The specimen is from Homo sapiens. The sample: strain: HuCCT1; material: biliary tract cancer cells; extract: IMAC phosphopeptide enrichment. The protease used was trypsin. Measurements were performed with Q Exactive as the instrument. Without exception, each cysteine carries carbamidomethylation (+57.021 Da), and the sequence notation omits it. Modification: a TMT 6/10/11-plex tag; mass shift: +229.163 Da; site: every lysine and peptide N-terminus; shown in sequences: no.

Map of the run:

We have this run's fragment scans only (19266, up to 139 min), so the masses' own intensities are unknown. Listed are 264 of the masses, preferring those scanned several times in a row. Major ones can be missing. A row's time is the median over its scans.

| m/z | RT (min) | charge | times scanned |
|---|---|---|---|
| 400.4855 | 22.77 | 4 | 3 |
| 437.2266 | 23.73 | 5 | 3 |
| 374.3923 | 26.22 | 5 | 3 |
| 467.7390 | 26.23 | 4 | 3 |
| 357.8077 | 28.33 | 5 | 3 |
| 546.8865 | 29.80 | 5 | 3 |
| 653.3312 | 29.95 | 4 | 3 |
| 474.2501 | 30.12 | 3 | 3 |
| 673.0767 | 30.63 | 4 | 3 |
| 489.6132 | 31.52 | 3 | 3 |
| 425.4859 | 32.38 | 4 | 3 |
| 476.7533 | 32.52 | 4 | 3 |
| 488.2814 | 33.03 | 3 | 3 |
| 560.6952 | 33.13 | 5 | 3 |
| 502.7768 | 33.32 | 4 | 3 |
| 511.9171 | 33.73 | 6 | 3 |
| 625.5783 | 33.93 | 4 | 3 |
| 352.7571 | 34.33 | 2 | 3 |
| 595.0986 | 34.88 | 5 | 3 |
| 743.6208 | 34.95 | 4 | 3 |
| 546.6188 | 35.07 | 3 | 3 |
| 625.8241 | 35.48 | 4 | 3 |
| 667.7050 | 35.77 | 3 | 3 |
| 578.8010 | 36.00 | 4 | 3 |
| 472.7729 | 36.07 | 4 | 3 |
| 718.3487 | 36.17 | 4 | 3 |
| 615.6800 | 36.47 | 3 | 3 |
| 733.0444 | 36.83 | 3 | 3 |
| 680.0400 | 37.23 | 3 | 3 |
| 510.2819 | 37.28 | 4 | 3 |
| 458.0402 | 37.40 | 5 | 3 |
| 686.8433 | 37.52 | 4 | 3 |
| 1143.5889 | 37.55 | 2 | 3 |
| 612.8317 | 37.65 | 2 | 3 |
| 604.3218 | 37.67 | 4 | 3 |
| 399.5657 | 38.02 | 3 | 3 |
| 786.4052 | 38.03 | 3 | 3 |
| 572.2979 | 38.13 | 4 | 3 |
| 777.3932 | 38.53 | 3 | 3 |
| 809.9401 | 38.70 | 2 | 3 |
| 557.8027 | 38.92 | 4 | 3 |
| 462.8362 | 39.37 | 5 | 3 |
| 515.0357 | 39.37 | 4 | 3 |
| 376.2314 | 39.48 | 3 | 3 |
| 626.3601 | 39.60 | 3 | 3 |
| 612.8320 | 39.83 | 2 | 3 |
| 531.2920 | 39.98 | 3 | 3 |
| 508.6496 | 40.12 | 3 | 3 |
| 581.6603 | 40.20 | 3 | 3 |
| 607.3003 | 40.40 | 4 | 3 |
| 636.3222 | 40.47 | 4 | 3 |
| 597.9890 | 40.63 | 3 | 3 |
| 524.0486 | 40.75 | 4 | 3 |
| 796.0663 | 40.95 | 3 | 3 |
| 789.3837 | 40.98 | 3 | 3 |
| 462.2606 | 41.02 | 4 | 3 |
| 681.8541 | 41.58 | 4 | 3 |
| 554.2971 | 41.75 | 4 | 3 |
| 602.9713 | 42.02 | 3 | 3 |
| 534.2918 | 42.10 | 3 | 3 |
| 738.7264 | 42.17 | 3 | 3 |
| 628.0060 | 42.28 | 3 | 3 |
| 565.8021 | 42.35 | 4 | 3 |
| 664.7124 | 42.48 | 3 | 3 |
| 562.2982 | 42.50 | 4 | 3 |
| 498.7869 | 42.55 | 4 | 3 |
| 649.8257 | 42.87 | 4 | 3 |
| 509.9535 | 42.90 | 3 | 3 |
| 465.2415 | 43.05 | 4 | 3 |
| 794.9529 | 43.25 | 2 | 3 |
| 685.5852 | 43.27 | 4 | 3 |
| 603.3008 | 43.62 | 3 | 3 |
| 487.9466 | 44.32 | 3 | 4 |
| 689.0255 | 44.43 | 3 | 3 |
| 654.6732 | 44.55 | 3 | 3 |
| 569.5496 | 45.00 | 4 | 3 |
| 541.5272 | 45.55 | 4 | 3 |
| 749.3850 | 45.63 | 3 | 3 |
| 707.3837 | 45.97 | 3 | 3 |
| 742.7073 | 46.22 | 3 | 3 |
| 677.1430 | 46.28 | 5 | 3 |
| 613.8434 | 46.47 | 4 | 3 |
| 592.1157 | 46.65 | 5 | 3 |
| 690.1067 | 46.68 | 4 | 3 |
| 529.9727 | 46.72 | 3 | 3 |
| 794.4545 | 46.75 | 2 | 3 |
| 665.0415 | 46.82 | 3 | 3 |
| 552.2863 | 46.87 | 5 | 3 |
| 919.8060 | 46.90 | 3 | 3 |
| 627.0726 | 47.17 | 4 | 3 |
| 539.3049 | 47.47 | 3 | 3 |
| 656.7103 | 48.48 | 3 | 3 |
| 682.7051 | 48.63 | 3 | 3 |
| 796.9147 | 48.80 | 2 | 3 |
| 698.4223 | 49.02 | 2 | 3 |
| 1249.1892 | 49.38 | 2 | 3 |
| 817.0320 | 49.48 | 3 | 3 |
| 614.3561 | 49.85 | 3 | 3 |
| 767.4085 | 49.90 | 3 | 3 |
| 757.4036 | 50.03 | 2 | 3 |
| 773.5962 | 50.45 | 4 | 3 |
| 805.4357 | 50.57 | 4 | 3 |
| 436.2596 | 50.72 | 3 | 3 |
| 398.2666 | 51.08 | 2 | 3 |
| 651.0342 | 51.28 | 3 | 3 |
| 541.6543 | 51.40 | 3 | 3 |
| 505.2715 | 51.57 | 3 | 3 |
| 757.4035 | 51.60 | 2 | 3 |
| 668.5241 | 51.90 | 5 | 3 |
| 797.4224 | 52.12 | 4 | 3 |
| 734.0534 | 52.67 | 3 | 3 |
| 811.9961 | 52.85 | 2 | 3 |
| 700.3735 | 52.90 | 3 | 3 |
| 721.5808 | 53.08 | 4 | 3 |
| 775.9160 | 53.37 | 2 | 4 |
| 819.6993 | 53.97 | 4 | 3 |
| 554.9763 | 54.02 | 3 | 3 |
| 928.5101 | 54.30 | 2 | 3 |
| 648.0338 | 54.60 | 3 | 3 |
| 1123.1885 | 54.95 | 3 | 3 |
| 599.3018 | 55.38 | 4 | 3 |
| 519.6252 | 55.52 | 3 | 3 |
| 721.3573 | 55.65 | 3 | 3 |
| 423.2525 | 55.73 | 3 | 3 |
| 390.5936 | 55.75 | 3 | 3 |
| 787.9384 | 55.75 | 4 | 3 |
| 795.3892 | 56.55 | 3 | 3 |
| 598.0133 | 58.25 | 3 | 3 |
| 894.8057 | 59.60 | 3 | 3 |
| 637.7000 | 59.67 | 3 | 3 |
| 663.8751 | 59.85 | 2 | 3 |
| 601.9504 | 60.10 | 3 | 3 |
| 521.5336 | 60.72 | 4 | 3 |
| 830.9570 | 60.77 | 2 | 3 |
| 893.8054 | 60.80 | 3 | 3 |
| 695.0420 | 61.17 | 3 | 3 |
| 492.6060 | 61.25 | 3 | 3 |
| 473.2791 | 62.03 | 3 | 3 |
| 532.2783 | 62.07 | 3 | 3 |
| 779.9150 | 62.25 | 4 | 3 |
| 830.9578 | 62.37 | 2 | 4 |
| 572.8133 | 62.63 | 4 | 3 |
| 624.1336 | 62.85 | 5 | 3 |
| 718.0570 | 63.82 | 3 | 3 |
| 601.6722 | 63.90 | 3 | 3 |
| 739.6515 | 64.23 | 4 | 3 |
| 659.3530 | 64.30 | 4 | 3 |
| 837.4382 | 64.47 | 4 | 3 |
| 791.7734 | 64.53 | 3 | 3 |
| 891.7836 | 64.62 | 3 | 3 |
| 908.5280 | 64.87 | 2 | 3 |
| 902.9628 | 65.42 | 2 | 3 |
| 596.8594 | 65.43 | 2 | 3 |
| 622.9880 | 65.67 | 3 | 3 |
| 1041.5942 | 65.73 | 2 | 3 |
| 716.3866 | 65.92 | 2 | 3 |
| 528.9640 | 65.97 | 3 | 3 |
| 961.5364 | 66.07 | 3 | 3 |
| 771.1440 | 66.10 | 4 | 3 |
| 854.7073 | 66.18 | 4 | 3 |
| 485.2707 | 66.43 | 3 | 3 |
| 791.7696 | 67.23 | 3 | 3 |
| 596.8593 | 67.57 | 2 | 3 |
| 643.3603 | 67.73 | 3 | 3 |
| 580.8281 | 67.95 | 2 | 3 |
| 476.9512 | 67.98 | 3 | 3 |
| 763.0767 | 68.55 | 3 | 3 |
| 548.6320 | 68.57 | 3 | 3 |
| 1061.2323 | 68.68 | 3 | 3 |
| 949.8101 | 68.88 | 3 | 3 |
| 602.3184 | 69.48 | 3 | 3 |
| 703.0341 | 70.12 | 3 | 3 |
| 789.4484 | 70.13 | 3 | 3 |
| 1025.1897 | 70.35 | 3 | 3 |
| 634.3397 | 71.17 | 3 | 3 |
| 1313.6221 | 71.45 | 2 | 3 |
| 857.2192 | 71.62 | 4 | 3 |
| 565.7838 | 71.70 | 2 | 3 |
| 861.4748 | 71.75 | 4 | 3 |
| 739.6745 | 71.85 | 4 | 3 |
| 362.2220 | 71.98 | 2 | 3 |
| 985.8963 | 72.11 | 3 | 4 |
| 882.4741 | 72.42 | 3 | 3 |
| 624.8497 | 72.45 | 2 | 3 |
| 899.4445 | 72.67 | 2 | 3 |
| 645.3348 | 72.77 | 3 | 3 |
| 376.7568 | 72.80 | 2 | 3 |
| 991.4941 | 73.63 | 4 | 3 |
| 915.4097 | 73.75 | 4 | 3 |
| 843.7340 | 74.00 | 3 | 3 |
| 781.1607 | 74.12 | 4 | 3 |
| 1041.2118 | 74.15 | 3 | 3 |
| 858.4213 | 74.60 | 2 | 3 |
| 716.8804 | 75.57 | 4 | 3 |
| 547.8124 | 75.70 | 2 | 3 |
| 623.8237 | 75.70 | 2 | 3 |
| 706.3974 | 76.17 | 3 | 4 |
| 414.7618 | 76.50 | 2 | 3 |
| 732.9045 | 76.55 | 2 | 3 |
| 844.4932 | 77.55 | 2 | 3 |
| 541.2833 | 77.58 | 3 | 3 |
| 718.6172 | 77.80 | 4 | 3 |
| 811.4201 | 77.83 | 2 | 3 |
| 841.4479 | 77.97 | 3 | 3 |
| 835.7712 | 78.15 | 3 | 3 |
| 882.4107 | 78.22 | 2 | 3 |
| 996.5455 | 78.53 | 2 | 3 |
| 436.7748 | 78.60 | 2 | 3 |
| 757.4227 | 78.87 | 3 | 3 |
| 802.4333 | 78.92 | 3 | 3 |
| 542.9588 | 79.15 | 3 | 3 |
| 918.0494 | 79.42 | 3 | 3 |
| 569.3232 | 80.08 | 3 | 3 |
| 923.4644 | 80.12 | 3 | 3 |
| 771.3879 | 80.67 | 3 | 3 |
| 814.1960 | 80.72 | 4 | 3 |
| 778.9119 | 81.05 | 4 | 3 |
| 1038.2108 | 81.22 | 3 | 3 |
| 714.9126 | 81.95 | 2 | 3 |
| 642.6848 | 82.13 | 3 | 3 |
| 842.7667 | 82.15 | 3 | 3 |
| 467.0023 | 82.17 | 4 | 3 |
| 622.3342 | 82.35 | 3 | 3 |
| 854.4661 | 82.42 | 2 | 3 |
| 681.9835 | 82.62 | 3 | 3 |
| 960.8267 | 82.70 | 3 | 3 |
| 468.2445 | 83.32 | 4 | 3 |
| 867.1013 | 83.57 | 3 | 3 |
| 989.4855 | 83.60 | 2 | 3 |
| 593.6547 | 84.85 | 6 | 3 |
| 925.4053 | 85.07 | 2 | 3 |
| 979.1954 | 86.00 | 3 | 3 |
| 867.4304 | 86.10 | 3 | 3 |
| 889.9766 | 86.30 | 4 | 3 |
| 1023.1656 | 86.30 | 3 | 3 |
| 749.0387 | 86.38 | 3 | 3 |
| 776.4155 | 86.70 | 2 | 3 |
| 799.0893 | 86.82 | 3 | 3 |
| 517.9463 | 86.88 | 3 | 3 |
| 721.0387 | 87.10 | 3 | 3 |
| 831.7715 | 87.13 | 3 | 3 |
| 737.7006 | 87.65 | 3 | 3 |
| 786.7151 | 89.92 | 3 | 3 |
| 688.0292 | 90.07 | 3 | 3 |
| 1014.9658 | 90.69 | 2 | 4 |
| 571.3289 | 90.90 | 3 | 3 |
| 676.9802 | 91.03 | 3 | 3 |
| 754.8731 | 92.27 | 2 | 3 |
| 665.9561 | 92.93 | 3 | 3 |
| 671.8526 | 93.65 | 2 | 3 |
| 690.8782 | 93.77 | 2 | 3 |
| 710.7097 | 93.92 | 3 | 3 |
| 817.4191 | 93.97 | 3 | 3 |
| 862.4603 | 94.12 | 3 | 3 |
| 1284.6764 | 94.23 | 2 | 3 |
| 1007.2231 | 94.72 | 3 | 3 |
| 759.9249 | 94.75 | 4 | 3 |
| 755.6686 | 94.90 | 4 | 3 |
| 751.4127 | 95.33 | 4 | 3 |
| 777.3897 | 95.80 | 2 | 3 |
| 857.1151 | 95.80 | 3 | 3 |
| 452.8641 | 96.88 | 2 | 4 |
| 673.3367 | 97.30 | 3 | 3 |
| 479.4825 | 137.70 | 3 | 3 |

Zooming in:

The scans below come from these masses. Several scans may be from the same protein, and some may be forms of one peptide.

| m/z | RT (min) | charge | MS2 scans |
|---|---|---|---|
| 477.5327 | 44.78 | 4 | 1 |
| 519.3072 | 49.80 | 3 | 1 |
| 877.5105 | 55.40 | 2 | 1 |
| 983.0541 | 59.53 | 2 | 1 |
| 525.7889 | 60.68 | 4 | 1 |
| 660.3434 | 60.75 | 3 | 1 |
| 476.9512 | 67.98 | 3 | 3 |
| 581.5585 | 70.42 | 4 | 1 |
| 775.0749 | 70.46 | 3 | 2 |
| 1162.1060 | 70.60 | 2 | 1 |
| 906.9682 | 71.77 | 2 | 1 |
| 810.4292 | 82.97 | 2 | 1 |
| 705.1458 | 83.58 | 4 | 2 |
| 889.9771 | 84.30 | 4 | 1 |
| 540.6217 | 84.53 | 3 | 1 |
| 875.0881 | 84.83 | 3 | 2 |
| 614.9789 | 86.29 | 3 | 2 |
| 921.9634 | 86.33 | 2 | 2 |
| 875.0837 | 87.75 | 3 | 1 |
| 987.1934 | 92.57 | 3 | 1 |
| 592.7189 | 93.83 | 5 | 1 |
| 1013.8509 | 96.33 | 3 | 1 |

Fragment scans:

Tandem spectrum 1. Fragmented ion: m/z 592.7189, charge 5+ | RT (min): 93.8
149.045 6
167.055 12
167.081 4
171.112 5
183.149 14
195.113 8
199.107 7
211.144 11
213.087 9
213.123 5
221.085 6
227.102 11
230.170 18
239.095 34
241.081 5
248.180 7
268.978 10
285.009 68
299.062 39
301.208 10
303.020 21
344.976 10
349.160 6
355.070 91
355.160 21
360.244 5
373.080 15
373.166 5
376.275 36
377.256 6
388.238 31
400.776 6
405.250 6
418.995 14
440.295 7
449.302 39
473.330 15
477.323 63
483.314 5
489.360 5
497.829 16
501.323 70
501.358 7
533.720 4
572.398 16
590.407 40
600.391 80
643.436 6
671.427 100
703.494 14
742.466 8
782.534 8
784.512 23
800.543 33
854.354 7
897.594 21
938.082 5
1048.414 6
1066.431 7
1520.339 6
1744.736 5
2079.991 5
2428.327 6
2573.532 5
Peptide: ASLVALPEQTASEEET(ph)PPPLLTK
Certainty: low, 45%
Not ruled out: ASLVALPEQT(ph)ASEEETPPPLLTK (very low, 30%); ASLVALPEQTAS(ph)EEETPPPLLTK (very low, 20%)
Ions assigned (first sequence):
376.275: y_1
477.323: y_2
590.407: y_3
703.494: y_4
800.543: y_5
400.776: y_5^2+
897.594: y_6
449.302: y_6^2+
497.829: y_7^2+
301.208: b_1
388.238: b_2
501.323: b_3
600.391: b_4
671.427: b_5
784.512: b_6
572.398: y_3-18
782.534: y_5-18
440.295: y_6-18^2+
483.314: b_3-18
360.244: a_2
473.330: a_3
643.436: a_5
171.112: internal-VA
183.149: internal-LP-28
195.113: internal-PP
199.107: internal-PE-28
211.144: internal-LP
227.102: internal-PE
355.160: internal-PEQ
405.250: internal-PPPL
230.170: intact tag

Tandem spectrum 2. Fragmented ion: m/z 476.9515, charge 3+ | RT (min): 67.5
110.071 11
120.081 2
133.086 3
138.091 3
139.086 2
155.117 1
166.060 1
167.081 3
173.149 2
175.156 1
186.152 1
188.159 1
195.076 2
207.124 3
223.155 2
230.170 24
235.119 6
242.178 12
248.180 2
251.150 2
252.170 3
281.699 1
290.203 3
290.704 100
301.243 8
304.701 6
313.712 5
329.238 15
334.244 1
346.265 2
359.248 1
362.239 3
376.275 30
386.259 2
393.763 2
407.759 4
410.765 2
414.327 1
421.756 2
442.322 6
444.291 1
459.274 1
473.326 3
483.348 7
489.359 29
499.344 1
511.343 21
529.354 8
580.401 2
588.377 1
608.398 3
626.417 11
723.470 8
Peptide: VLS(ph)PPHIK
Certainty: very high, 99%
Ions assigned:
376.275: y_1
489.359: y_2
626.417: y_3
313.712: y_3^2+
723.470: y_4
362.239: y_4^2+
410.765: y_5^2+
329.238: b_1
442.322: b_2
359.248: y_1-17
511.343: b_3-98
608.398: b_4-98
421.756: b_6-98^2+
301.243: a_1
414.327: a_2
444.291: precursor-98^3+
207.124: internal-PH-28
223.155: internal-HI-28
235.119: internal-PH
251.150: internal-HI
110.071: immonium H
230.170: intact tag

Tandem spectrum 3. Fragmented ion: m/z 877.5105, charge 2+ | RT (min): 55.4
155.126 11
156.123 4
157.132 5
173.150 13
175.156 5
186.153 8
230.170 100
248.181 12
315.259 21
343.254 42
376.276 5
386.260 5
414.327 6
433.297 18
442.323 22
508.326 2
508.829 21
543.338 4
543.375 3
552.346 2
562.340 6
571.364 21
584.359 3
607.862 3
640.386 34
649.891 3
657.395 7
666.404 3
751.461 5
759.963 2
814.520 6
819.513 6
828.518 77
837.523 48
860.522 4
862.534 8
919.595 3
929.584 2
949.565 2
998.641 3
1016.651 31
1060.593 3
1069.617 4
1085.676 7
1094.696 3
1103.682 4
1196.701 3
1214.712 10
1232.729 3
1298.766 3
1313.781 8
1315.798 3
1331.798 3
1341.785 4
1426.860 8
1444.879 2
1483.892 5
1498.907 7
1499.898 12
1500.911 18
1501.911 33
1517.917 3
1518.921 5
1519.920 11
Peptide: LVES(ph)PKEGK
Certainty: very high, 99%
Ions assigned:
376.276: y_1
433.297: y_2
562.340: y_3
919.595: y_4
1016.651: y_5
508.829: y_5^2+
343.254: b_1
442.323: b_2
571.364: b_3
998.641: y_5-18
1085.676: y_6-98
543.338: y_6-98^2+
1214.712: y_7-98
607.862: y_7-98^2+
1313.781: y_8-98
657.395: y_8-98^2+
640.386: b_4-98
1094.696: b_6-98
315.259: a_1
414.327: a_2
543.375: a_3
828.518: precursor-98^2+
584.359: internal-PKE
230.170: intact tag

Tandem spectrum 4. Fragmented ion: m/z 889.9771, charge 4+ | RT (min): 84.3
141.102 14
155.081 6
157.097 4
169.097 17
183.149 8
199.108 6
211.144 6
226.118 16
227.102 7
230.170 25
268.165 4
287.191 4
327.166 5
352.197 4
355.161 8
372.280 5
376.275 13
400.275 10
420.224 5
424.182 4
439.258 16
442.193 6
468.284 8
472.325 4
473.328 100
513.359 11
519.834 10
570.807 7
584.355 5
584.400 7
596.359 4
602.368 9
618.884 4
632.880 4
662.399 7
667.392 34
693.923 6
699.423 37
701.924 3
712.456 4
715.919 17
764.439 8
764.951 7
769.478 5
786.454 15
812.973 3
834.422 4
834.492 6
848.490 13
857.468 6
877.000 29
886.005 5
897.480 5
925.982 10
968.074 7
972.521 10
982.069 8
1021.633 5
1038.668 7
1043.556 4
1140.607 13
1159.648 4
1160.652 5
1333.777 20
Peptide: GLLAQGLRPES(ph)PPPAGPLLNGAPAGESPQPK selected as M+2
Certainty: very high, 99%
Ions assigned:
376.275: y_1
473.328: y_2
287.191: b_1
400.275: b_2
513.359: b_3
584.400: b_4
712.456: b_5
769.478: b_6
1038.668: b_8
519.834: b_8^2+
632.880: b_10^2+
897.480: b_15^2+
925.982: b_16^2+
584.355: y_3-17
1021.633: b_8-17
1333.777: b_11-98
667.392: b_11-98^2+
715.919: b_12-98^2+
764.439: b_13-98^2+
812.973: b_14-98^2+
848.490: b_15-98^2+
877.000: b_16-98^2+
982.069: b_18-98^2+
1159.648: b_22-98^2+
372.280: a_2
141.102: internal-PA-28
155.081: internal-GP
169.097: internal-PA
183.149: internal-PL-28
199.108: internal-PE-28
211.144: internal-PL
226.118: internal-PQ
227.102: internal-PE
268.165: internal-GPL
355.161: internal-PAGE
420.224: internal-PPPAG
442.193: internal-ESPQ
230.170: intact tag

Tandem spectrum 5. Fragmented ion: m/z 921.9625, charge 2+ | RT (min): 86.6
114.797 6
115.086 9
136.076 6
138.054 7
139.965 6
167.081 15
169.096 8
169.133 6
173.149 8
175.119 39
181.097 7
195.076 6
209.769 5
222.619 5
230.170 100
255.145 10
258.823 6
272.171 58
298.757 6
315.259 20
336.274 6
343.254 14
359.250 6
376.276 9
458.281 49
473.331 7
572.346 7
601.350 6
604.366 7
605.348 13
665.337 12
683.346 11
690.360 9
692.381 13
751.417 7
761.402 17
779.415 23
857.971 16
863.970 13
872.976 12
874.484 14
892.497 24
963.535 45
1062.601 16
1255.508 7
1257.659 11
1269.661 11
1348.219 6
Peptide: IDFSSIAVPGTSS(ph)PR
Certainty: high, 85%
Not ruled out: IDFSSIAVPGTS(ph)SPR (very low, 10%); IDFSSIAVPGT(ph)SSPR (very low, 5%)
Ions assigned (first sequence):
175.119: y_1
272.171: y_2
343.254: b_1
458.281: b_2
605.348: b_3
692.381: b_4
779.415: b_5
892.497: b_6
963.535: b_7
1062.601: b_8
255.145: y_2-17
683.346: y_7-98
761.402: b_5-18
874.484: b_6-18
315.259: a_1
751.417: a_5
872.976: precursor-98^2+
230.170: intact tag

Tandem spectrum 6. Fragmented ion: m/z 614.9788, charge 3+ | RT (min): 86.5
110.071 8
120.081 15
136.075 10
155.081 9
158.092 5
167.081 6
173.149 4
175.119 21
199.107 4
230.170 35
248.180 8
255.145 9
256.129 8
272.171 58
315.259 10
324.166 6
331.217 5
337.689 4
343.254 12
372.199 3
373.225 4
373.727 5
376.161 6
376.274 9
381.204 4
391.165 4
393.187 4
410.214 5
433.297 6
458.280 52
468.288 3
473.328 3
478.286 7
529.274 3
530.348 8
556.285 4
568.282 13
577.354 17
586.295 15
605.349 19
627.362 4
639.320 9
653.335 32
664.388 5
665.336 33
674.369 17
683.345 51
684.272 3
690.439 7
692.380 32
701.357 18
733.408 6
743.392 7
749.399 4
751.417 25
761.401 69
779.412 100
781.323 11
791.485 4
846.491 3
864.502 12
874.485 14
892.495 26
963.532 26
Same neutral mass as scan 5, in a different charge state and at about the same time. The peaks in common include scan 5's b_2, b_3, b_4, b_5, b_6, b_7, y_1 and y_2.
Peptide: IDFSSIAVPGTSS(ph)PR
Certainty: high, 85%
Not ruled out: IDFSSIAVPGTS(ph)SPR (very low, 5%)
Ions assigned (first sequence):
175.119: y_1
272.171: y_2
684.272: y_6
781.323: y_7
391.165: y_7^2+
343.254: b_1
458.280: b_2
605.349: b_3
692.380: b_4
779.412: b_5
892.495: b_6
963.532: b_7
158.092: y_1-17
255.145: y_2-17
529.274: y_5-98
586.295: y_6-98
683.345: y_7-98
674.369: b_4-18
761.401: b_5-18
874.485: b_6-18
315.259: a_1
577.354: a_3
664.388: a_4
751.417: a_5
864.502: a_6
155.081: internal-PG
256.129: internal-PGT
120.081: immonium F
230.170: intact tag

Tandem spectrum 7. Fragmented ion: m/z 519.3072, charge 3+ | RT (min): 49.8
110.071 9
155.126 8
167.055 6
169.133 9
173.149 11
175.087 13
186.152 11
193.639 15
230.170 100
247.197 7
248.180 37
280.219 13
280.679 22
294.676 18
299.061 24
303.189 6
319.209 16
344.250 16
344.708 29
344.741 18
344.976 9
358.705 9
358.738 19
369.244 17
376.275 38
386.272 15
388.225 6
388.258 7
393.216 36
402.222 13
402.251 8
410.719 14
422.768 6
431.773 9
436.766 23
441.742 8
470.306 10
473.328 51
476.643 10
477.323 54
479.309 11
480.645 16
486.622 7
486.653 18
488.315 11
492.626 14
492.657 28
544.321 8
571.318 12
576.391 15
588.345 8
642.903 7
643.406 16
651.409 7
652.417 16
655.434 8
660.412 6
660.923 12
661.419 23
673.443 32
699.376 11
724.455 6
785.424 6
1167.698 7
Peptide: KESS(ph)LPK
Certainty: low, 50%
Not ruled out: KES(ph)SLPK (low, 50%)
Ions assigned (first sequence):
376.275: y_1
473.328: y_2
358.738: b_2^2+
402.251: b_3^2+
655.434: y_4-98
436.766: b_4-98^2+
486.653: precursor-98^3+
230.170: intact tag

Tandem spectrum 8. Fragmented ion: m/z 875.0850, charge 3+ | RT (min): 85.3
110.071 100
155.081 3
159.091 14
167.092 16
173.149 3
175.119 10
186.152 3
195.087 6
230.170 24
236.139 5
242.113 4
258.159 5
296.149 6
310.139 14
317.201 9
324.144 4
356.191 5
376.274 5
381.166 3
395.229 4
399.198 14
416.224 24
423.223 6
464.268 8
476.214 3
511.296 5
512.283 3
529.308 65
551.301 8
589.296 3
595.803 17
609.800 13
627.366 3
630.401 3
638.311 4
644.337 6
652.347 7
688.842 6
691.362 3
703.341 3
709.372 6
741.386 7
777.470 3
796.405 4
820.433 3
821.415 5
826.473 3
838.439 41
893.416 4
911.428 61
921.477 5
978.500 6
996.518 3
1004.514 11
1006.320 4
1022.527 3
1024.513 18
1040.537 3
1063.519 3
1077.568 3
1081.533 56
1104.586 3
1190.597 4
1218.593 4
Peptide: SFSTGSDLGHWVTT(ph)PPDIPGSR
Certainty: high, 95%
Not ruled out: SFSTGSDLGHWVT(ph)TPPDIPGSR (very low, 5%)
Ions assigned (first sequence):
175.119: y_1
416.224: y_4
529.308: y_5
644.337: y_6
741.386: y_7
838.439: y_8
317.201: b_1
464.268: b_2
551.301: b_3
652.347: b_4
709.372: b_5
796.405: b_6
911.428: b_7
1024.513: b_8
1081.533: b_9
1218.593: b_10
609.800: b_10^2+
399.198: y_4-17
511.296: y_5-18
512.283: y_5-17
820.433: y_8-18
821.415: y_8-17
921.477: y_9-98
1022.527: y_10-98
691.362: b_5-18
1063.519: b_9-18
996.518: a_8
1190.597: a_10
155.081: internal-PG
167.092: internal-GH-28
195.087: internal-GH
242.113: internal-PGS
296.149: internal-HW-28
310.139: internal-PPD
324.144: internal-HW
381.166: internal-GHW
423.223: internal-PPDI
110.071: immonium H
159.091: immonium W
230.170: intact tag

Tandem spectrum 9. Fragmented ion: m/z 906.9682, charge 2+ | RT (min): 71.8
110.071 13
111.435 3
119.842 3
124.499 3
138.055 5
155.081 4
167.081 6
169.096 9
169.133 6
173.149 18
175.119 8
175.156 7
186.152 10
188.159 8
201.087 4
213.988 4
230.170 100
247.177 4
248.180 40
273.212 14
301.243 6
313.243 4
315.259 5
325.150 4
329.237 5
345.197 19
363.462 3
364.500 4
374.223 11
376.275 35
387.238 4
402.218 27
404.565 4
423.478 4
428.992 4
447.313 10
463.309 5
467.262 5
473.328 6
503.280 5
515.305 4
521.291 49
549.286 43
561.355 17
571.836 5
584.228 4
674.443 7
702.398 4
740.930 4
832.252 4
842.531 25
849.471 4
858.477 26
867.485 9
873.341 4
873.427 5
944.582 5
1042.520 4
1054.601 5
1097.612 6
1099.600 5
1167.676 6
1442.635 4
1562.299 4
Peptide: DGFPSGT(ph)PALNAK
Certainty: moderate, 65%
Not ruled out: DGFPS(ph)GTPALNAK (very low, 30%)
Ions assigned (first sequence):
376.275: y_1
447.313: y_2
561.355: y_3
674.443: y_4
842.531: y_6
345.197: b_1
402.218: b_2
549.286: b_3
873.427: b_7-98
374.223: a_2
521.291: a_3
467.262: internal-PALNA
230.170: intact tag

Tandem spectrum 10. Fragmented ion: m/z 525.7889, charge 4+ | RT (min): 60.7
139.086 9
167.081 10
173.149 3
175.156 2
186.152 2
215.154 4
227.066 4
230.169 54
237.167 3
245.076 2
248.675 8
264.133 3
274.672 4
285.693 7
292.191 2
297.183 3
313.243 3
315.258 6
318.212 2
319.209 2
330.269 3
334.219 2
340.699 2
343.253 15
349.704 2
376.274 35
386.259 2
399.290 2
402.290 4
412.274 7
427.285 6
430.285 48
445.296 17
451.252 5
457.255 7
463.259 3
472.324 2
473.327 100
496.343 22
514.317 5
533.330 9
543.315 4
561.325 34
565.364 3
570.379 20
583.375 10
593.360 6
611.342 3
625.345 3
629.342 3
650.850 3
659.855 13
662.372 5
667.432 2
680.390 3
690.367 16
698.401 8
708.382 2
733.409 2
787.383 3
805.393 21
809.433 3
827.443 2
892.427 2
Peptide: no confident match

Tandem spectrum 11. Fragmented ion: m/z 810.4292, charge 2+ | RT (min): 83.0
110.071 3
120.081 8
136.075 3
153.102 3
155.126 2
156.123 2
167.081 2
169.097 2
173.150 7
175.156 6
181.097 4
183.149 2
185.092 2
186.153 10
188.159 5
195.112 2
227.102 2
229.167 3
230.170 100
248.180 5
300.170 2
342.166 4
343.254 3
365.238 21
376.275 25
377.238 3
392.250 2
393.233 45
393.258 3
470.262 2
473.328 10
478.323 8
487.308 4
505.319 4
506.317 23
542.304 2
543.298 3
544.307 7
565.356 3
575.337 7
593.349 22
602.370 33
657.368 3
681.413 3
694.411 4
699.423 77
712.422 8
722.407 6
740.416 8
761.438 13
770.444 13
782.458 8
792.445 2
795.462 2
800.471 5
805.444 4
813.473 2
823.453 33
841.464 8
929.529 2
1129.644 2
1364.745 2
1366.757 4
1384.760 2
Peptide: YLSFT(ph)PPEK
Certainty: very high, 99%
Ions assigned:
376.275: y_1
505.319: y_2
602.370: y_3
699.423: y_4
393.233: b_1
506.317: b_2
593.349: b_3
740.416: b_4
487.308: y_2-18
681.413: y_4-18
782.458: y_5-98
929.529: y_6-98
1129.644: y_8-98
575.337: b_3-18
722.407: b_4-18
823.453: b_5-98
365.238: a_1
478.323: a_2
565.356: a_3
712.422: a_4
761.438: precursor-98^2+
195.112: internal-PP
227.102: internal-PE
120.081: immonium F
136.075: immonium Y
230.170: intact tag

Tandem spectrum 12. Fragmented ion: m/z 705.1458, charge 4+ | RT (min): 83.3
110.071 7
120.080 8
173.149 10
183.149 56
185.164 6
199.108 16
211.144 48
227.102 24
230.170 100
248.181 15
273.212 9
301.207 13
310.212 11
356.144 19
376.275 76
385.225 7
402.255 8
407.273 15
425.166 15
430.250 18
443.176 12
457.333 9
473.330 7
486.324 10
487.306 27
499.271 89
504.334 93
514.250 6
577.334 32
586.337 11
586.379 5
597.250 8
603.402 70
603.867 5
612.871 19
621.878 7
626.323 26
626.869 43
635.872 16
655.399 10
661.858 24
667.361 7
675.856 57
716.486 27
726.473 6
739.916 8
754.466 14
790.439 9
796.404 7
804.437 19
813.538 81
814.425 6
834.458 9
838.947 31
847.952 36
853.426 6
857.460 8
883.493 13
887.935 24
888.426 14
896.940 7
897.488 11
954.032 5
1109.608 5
Peptide: AES(ph)PAEKVPEESVLPLVQK
Certainty: very high, 99%
Ions assigned:
376.275: y_1
504.334: y_2
603.402: y_3
716.486: y_4
813.538: y_5
407.273: y_5^2+
301.207: b_1
430.250: b_2
597.250: b_3
626.323: b_7^2+
675.856: b_8^2+
853.426: b_11^2+
896.940: b_12^2+
486.324: y_2-18
487.306: y_2-17
586.379: y_3-17
612.871: y_9-17^2+
499.271: b_3-98
667.361: b_5-98
796.404: b_6-98
577.334: b_7-98^2+
626.869: b_8-98^2+
739.916: b_10-98^2+
804.437: b_11-98^2+
847.952: b_12-98^2+
887.935: b_12-18^2+
888.426: b_12-17^2+
897.488: b_13-98^2+
954.032: b_14-98^2+
273.212: a_1
402.255: a_2
183.149: internal-LP-28
199.108: internal-PE-28
211.144: internal-LP
227.102: internal-PE
310.212: internal-VLP
356.144: internal-PEE
443.176: internal-PEES
457.333: internal-KV
655.399: internal-PAEK
754.466: internal-PAEKV
230.170: intact tag

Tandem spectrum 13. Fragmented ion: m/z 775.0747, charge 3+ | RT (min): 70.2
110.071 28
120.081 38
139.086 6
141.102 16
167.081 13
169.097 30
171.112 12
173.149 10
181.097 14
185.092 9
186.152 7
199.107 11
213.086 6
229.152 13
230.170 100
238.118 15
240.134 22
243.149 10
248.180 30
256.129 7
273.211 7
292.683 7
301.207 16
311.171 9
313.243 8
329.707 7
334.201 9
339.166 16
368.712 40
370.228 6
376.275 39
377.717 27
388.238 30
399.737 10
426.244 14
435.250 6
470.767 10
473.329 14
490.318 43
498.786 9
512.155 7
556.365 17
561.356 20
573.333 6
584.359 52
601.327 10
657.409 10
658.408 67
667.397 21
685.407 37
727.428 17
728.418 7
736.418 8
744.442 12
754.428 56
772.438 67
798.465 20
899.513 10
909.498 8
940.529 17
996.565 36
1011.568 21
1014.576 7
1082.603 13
Peptide: ASPVTSPAAAFPTAS(ph)PANK
Certainty: very high, 99%
Ions assigned:
376.275: y_1
490.318: y_2
561.356: y_3
658.408: y_4
329.707: y_4^2+
301.207: b_1
388.238: b_2
584.359: b_4
685.407: b_5
772.438: b_6
940.529: b_8
1011.568: b_9
1082.603: b_10
727.428: y_5-98
798.465: y_6-98
399.737: y_6-98^2+
899.513: y_7-98
996.565: y_8-98
498.786: y_8-98^2+
370.228: b_2-18
667.397: b_5-18
754.428: b_6-18
273.211: a_1
556.365: a_4
657.409: a_5
744.442: a_6
141.102: internal-PA-28
167.081: internal-SP-18
169.097: internal-PA
171.112: internal-PT-28
181.097: internal-PT-18
185.092: internal-SP
199.107: internal-PT
238.118: internal-SPA-18
240.134: internal-PAA
256.129: internal-SPA
311.171: internal-PAAA
120.081: immonium F
230.170: intact tag

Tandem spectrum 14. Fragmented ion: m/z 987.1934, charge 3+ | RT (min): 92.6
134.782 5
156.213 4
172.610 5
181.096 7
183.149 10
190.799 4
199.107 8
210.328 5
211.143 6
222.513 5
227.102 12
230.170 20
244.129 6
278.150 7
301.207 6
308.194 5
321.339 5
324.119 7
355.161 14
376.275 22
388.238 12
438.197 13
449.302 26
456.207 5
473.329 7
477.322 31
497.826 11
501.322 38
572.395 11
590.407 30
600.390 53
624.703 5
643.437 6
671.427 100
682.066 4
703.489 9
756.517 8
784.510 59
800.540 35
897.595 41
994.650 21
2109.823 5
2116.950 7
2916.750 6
Peptide: ASLVALPEQTASEEET(ph)PPPLLTK
Certainty: low, 60%
Not ruled out: ASLVALPEQT(ph)ASEEETPPPLLTK (very low, 25%); ASLVALPEQTAS(ph)EEETPPPLLTK (very low, 15%)
Ions assigned (first sequence):
376.275: y_1
477.322: y_2
590.407: y_3
703.489: y_4
800.540: y_5
897.595: y_6
449.302: y_6^2+
994.650: y_7
497.826: y_7^2+
301.207: b_1
388.238: b_2
501.322: b_3
600.390: b_4
671.427: b_5
784.510: b_6
572.395: y_3-18
473.329: a_3
756.517: a_6
183.149: internal-LP-28
199.107: internal-PE-28
211.143: internal-LP
227.102: internal-PE
308.194: internal-PPL
355.161: internal-PEQ
456.207: internal-PEQT
230.170: intact tag

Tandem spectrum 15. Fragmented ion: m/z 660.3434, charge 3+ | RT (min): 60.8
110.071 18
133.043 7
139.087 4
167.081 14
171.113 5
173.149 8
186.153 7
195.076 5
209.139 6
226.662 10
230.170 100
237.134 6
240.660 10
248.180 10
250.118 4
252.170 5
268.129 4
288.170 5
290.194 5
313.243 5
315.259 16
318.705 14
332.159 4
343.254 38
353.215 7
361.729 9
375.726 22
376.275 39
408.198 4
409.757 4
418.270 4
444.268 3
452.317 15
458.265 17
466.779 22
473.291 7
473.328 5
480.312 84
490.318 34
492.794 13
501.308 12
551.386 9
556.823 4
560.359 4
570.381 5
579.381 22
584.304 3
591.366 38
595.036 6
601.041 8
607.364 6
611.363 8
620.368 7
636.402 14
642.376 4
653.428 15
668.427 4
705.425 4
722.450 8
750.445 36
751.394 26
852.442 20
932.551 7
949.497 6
Peptide: LHVGNIS(ph)PTCTNK
Certainty: very high, 99%
Ions assigned:
376.275: y_1
490.318: y_2
591.366: y_3
751.394: y_4
852.442: y_5
949.497: y_6
343.254: b_1
480.312: b_2
240.660: b_2^2+
579.381: b_3
290.194: b_3^2+
636.402: b_4
318.705: b_4^2+
750.445: b_5
375.726: b_5^2+
473.291: y_2-17
932.551: b_7-98
466.779: b_7-98^2+
315.259: a_1
452.317: a_2
551.386: a_3
722.450: a_5
209.139: internal-HV-28
237.134: internal-HV
408.198: internal-HVGN
110.071: immonium H
133.043: immonium C(cam)
230.170: intact tag

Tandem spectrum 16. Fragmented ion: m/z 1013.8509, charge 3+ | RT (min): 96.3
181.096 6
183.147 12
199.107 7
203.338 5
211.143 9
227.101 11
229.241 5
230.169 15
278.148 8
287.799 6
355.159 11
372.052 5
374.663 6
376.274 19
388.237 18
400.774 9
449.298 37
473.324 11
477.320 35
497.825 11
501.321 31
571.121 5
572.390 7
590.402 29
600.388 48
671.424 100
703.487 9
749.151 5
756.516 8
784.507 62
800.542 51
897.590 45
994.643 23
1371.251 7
Peptide: ASLVALPEQT(ph)ASEEET(ph)PPPLLTK
Certainty: low, 50%
Not ruled out: ASLVALPEQTAS(ph)EEET(ph)PPPLLTK (very low, 35%); ASLVALPEQT(ph)AS(ph)EEETPPPLLTK (very low, 10%)
Ions assigned (first sequence):
376.274: y_1
477.320: y_2
590.402: y_3
703.487: y_4
800.542: y_5
400.774: y_5^2+
897.590: y_6
449.298: y_6^2+
994.643: y_7
497.825: y_7^2+
388.237: b_2
501.321: b_3
600.388: b_4
671.424: b_5
784.507: b_6
572.390: y_3-18
473.324: a_3
756.516: a_6
183.147: internal-LP-28
199.107: internal-PE-28
211.143: internal-LP
227.101: internal-PE
355.159: internal-PEQ
230.169: intact tag

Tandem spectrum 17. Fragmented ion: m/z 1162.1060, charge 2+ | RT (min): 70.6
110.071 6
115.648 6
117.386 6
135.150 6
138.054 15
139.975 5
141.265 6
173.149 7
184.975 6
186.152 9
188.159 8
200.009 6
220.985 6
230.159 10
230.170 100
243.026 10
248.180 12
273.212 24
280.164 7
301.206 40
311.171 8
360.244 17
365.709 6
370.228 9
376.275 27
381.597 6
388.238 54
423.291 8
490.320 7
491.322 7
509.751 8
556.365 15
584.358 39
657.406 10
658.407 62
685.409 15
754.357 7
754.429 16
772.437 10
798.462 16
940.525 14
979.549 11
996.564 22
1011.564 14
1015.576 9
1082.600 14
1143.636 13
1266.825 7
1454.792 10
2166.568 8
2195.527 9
The same neutral mass as scan 13, in a different charge state and at about the same time. Shared peaks include scan 13's b_5, b_6, b_8, b_9, b_10, y_1, y_2 and y_4.
Peptide: ASPVTSPAAAFPTAS(ph)PANK
Certainty: very high, 98%
Ions assigned:
376.275: y_1
490.320: y_2
658.407: y_4
301.206: b_1
388.238: b_2
584.358: b_4
685.409: b_5
772.437: b_6
940.525: b_8
1011.564: b_9
1082.600: b_10
798.462: y_6-98
996.564: y_8-98
1143.636: y_9-98
370.228: b_2-18
754.429: b_6-18
273.212: a_1
360.244: a_2
556.365: a_4
311.171: internal-PAAA
230.170: intact tag

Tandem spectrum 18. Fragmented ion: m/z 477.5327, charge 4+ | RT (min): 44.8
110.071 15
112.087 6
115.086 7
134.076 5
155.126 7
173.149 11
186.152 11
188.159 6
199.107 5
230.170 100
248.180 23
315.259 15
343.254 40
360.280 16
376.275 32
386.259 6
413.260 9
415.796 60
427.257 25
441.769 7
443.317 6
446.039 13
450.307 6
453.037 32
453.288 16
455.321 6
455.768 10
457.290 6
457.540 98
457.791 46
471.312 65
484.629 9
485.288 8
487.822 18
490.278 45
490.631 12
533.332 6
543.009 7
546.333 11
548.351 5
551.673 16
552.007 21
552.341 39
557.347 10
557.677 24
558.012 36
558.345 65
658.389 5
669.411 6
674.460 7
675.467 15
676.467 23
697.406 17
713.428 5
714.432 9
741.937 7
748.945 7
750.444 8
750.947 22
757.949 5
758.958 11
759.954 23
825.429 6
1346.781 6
Peptide: LQPERGS(ph)PKK
Certainty: very high, 99%
Ions assigned:
376.275: y_1
415.796: y_3^2+
343.254: b_1
471.312: b_2
697.406: b_4
427.257: b_5^2+
455.768: b_6^2+
450.307: y_4-98^2+
490.278: b_7-98^2+
315.259: a_1
443.317: a_2
669.411: a_4
453.037: precursor-98^4+
112.087: immonium R-17
230.170: intact tag
453.288: precursor-98^4+ 13C

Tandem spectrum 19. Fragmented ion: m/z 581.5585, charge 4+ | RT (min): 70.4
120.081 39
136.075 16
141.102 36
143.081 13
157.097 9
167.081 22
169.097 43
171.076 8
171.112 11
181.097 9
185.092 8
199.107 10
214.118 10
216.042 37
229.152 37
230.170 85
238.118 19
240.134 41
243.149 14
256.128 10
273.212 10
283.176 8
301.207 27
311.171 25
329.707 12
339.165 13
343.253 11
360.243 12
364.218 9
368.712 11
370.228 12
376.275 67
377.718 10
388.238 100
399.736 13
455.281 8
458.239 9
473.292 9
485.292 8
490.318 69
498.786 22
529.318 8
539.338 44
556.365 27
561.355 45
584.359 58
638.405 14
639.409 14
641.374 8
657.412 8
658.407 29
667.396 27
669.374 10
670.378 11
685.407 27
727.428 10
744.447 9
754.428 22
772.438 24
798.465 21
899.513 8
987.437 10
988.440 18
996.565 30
Same neutral mass as scan 13, in a different charge state and at about the same time. Shared peaks include scan 13's b_4, b_5, b_6, y_1, y_2, y_3, y_4 and y_4^2+.
Peptide: ASPVTSPAAAFPTAS(ph)PANK
Certainty: very high, 99%
Ions assigned:
376.275: y_1
490.318: y_2
561.355: y_3
658.407: y_4
329.707: y_4^2+
301.207: b_1
388.238: b_2
485.292: b_3
584.359: b_4
685.407: b_5
772.438: b_6
473.292: y_2-17
641.374: y_4-17
727.428: y_5-98
364.218: y_5-98^2+
798.465: y_6-98
399.736: y_6-98^2+
899.513: y_7-98
996.565: y_8-98
498.786: y_8-98^2+
370.228: b_2-18
667.396: b_5-18
754.428: b_6-18
273.212: a_1
360.243: a_2
556.365: a_4
657.412: a_5
744.447: a_6
141.102: internal-PA-28
143.081: internal-AA
157.097: internal-SP-28
167.081: internal-SP-18
169.097: internal-PA
171.112: internal-PT-28
181.097: internal-PT-18
185.092: internal-SP
199.107: internal-PT
214.118: internal-AAA
238.118: internal-SPA-18
240.134: internal-PAA
256.128: internal-SPA
311.171: internal-PAAA
458.239: internal-PAAAF
120.081: immonium F
230.170: intact tag

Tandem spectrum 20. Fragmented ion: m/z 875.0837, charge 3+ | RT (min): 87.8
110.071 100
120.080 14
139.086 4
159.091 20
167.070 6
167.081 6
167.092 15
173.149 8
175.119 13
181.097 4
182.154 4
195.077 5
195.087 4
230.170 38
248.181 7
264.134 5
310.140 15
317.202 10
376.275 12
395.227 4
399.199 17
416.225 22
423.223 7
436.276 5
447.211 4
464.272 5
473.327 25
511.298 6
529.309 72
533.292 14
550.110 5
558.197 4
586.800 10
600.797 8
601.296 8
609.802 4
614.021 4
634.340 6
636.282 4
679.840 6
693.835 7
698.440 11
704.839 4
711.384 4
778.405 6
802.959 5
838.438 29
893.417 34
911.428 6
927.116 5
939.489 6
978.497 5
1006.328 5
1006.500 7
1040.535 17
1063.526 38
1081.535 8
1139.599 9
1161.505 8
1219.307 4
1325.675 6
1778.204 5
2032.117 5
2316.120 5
The same precursor as scan 8, but 2 min later. A modification may sit on another residue here, which would move the fragments between the two sites. Shared peaks include scan 8's b_1, b_2, y_1, y_4, y_5 and y_8.
Peptide: SFS(ph)TGSDLGHWVTTPPDIPGSR
Certainty: moderate, 65%
Not ruled out: SFSTGS(ph)DLGHWVTTPPDIPGSR (very low, 20%); SFST(ph)GSDLGHWVTTPPDIPGSR (very low, 10%)
Ions assigned (first sequence):
175.119: y_1
416.225: y_4
529.309: y_5
838.438: y_8
939.489: y_9
1040.535: y_10
1139.599: y_11
1325.675: y_12
317.202: b_1
464.272: b_2
1161.505: b_9
399.199: y_4-17
511.298: y_5-18
533.292: b_3-98
634.340: b_4-98
1006.500: b_8-98
1063.526: b_9-98
600.797: b_10-98^2+
693.835: b_11-98^2+
436.276: a_2
167.092: internal-GH-28
195.087: internal-GH
310.140: internal-PPD
423.223: internal-PPDI
110.071: immonium H
120.080: immonium F
159.091: immonium W
230.170: intact tag
601.296: b_10-98^2+ 13C

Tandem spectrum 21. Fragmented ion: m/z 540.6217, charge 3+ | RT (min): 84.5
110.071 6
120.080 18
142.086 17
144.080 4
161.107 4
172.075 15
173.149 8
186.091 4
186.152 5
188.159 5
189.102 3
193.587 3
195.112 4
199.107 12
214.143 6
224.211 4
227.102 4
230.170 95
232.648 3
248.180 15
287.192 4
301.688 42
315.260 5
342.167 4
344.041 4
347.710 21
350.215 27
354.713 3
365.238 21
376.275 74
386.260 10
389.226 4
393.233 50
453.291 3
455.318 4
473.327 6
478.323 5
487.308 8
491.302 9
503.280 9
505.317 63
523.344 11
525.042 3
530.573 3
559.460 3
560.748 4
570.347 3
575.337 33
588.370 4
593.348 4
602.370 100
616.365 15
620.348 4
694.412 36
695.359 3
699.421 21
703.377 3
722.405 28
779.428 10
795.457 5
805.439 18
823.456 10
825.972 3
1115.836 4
The same neutral mass as scan 11, at another charge, but 2 min later. Shared peaks include that scan's b_1, b_3, y_1, y_2, y_3 and y_4.
Peptide: YLSFT(ph)PPEK
Certainty: high, 85%
Not ruled out: YLS(ph)FTPPEK (very low, 15%)
Ions assigned (first sequence):
376.275: y_1
505.317: y_2
602.370: y_3
301.688: y_3^2+
699.421: y_4
350.215: y_4^2+
393.233: b_1
593.348: b_3
487.308: y_2-18
575.337: b_3-18
722.405: b_4-18
823.456: b_5-98
365.238: a_1
478.323: a_2
195.112: internal-PP
199.107: internal-PE-28
227.102: internal-PE
120.080: immonium F
230.170: intact tag

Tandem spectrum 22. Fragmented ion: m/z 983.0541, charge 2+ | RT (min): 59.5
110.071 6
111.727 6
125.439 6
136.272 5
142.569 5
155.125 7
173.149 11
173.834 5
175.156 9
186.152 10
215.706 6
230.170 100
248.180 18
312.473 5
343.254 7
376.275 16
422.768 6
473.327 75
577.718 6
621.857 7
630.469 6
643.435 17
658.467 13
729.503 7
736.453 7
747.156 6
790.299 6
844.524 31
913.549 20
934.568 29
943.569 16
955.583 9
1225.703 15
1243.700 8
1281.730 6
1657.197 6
Peptide: AKADS(ph)PVN(deam)GLPK
Certainty: high, 85%
Ions assigned:
376.275: y_1
473.327: y_2
643.435: y_4
658.467: b_2
729.503: b_3
844.524: b_4
913.549: b_5-98
1281.730: b_9-98
630.469: a_2
230.170: intact tag

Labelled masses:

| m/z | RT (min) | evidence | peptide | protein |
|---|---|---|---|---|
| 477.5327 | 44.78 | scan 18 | LQPERGS(ph)PKK | ACIN1 |
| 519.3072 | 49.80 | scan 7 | KESS(ph)LPK (site uncertain) | ACIN1 |
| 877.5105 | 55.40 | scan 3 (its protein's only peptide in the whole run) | LVES(ph)PKEGK | CCNL2 (rests on one peptide) |
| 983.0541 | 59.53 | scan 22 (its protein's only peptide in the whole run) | AKADS(ph)PVN(deam)GLPK | CCNL2 (rests on one peptide) |
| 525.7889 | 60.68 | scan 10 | unknown | - |
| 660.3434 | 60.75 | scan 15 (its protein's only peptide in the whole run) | LHVGNIS(ph)PTCTNK | RBM4 (rests on one peptide) |
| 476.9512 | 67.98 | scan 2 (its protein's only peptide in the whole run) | VLS(ph)PPHIK | UBAP1 (rests on one peptide) |
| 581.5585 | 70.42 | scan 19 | ASPVTSPAAAFPTAS(ph)PANK | BAZ2A |
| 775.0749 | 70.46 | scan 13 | ASPVTSPAAAFPTAS(ph)PANK | BAZ2A |
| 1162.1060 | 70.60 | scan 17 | ASPVTSPAAAFPTAS(ph)PANK | BAZ2A |
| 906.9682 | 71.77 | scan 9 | DGFPSGT(ph)PALNAK (site uncertain) | PAK2 |
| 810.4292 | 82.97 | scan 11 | YLSFT(ph)PPEK | PAK2 |
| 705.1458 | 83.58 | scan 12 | AES(ph)PAEKVPEESVLPLVQK | ACIN1 |
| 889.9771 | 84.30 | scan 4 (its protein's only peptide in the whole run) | GLLAQGLRPES(ph)PPPAGPLLNGAPAGESPQPK selected as M+2 | NIBAN2 (rests on one peptide) |
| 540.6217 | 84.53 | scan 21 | YLSFT(ph)PPEK (site uncertain) | PAK2 |
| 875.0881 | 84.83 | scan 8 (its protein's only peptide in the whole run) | SFSTGSDLGHWVTT(ph)PPDIPGSR (site uncertain) | SLC25A46 (rests on one peptide) |
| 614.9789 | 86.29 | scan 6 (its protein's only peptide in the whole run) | IDFSSIAVPGTSS(ph)PR (site uncertain) | DDI2 (rests on one peptide) |
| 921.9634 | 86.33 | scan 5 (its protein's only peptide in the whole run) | IDFSSIAVPGTSS(ph)PR (site uncertain) | DDI2 (rests on one peptide) |
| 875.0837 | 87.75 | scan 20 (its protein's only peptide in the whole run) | SFS(ph)TGSDLGHWVTTPPDIPGSR (site uncertain) | SLC25A46 (rests on one peptide) |
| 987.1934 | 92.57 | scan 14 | ASLVALPEQTASEEET(ph)PPPLLTK (site uncertain) | ACIN1 |
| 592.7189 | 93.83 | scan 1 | ASLVALPEQTASEEET(ph)PPPLLTK (site uncertain) | ACIN1 |
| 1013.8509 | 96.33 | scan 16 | ASLVALPEQT(ph)ASEEET(ph)PPPLLTK (site uncertain) | ACIN1 |

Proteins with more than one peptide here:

- Scans 1, 7, 12, 14, 16 and 18: 4 peptides of Apoptotic chromatin condensation inducer in the nucleus (ACIN1, Q9UKV3). These scans cover residues 399-421, 488-506, 723-732 and 812-818 of its 1341 residues.
- Scans 3 and 22: 2 peptides of Cyclin-L2 (CCNL2, Q96S94). These scans cover residues 335-343 and 365-376 of its 520 residues.
- Scans 9, 11 and 21: 2 peptides of Serine/threonine-protein kinase PAK 2 (PAK2, Q13177). These scans cover residues 139-160 of its 524 residues.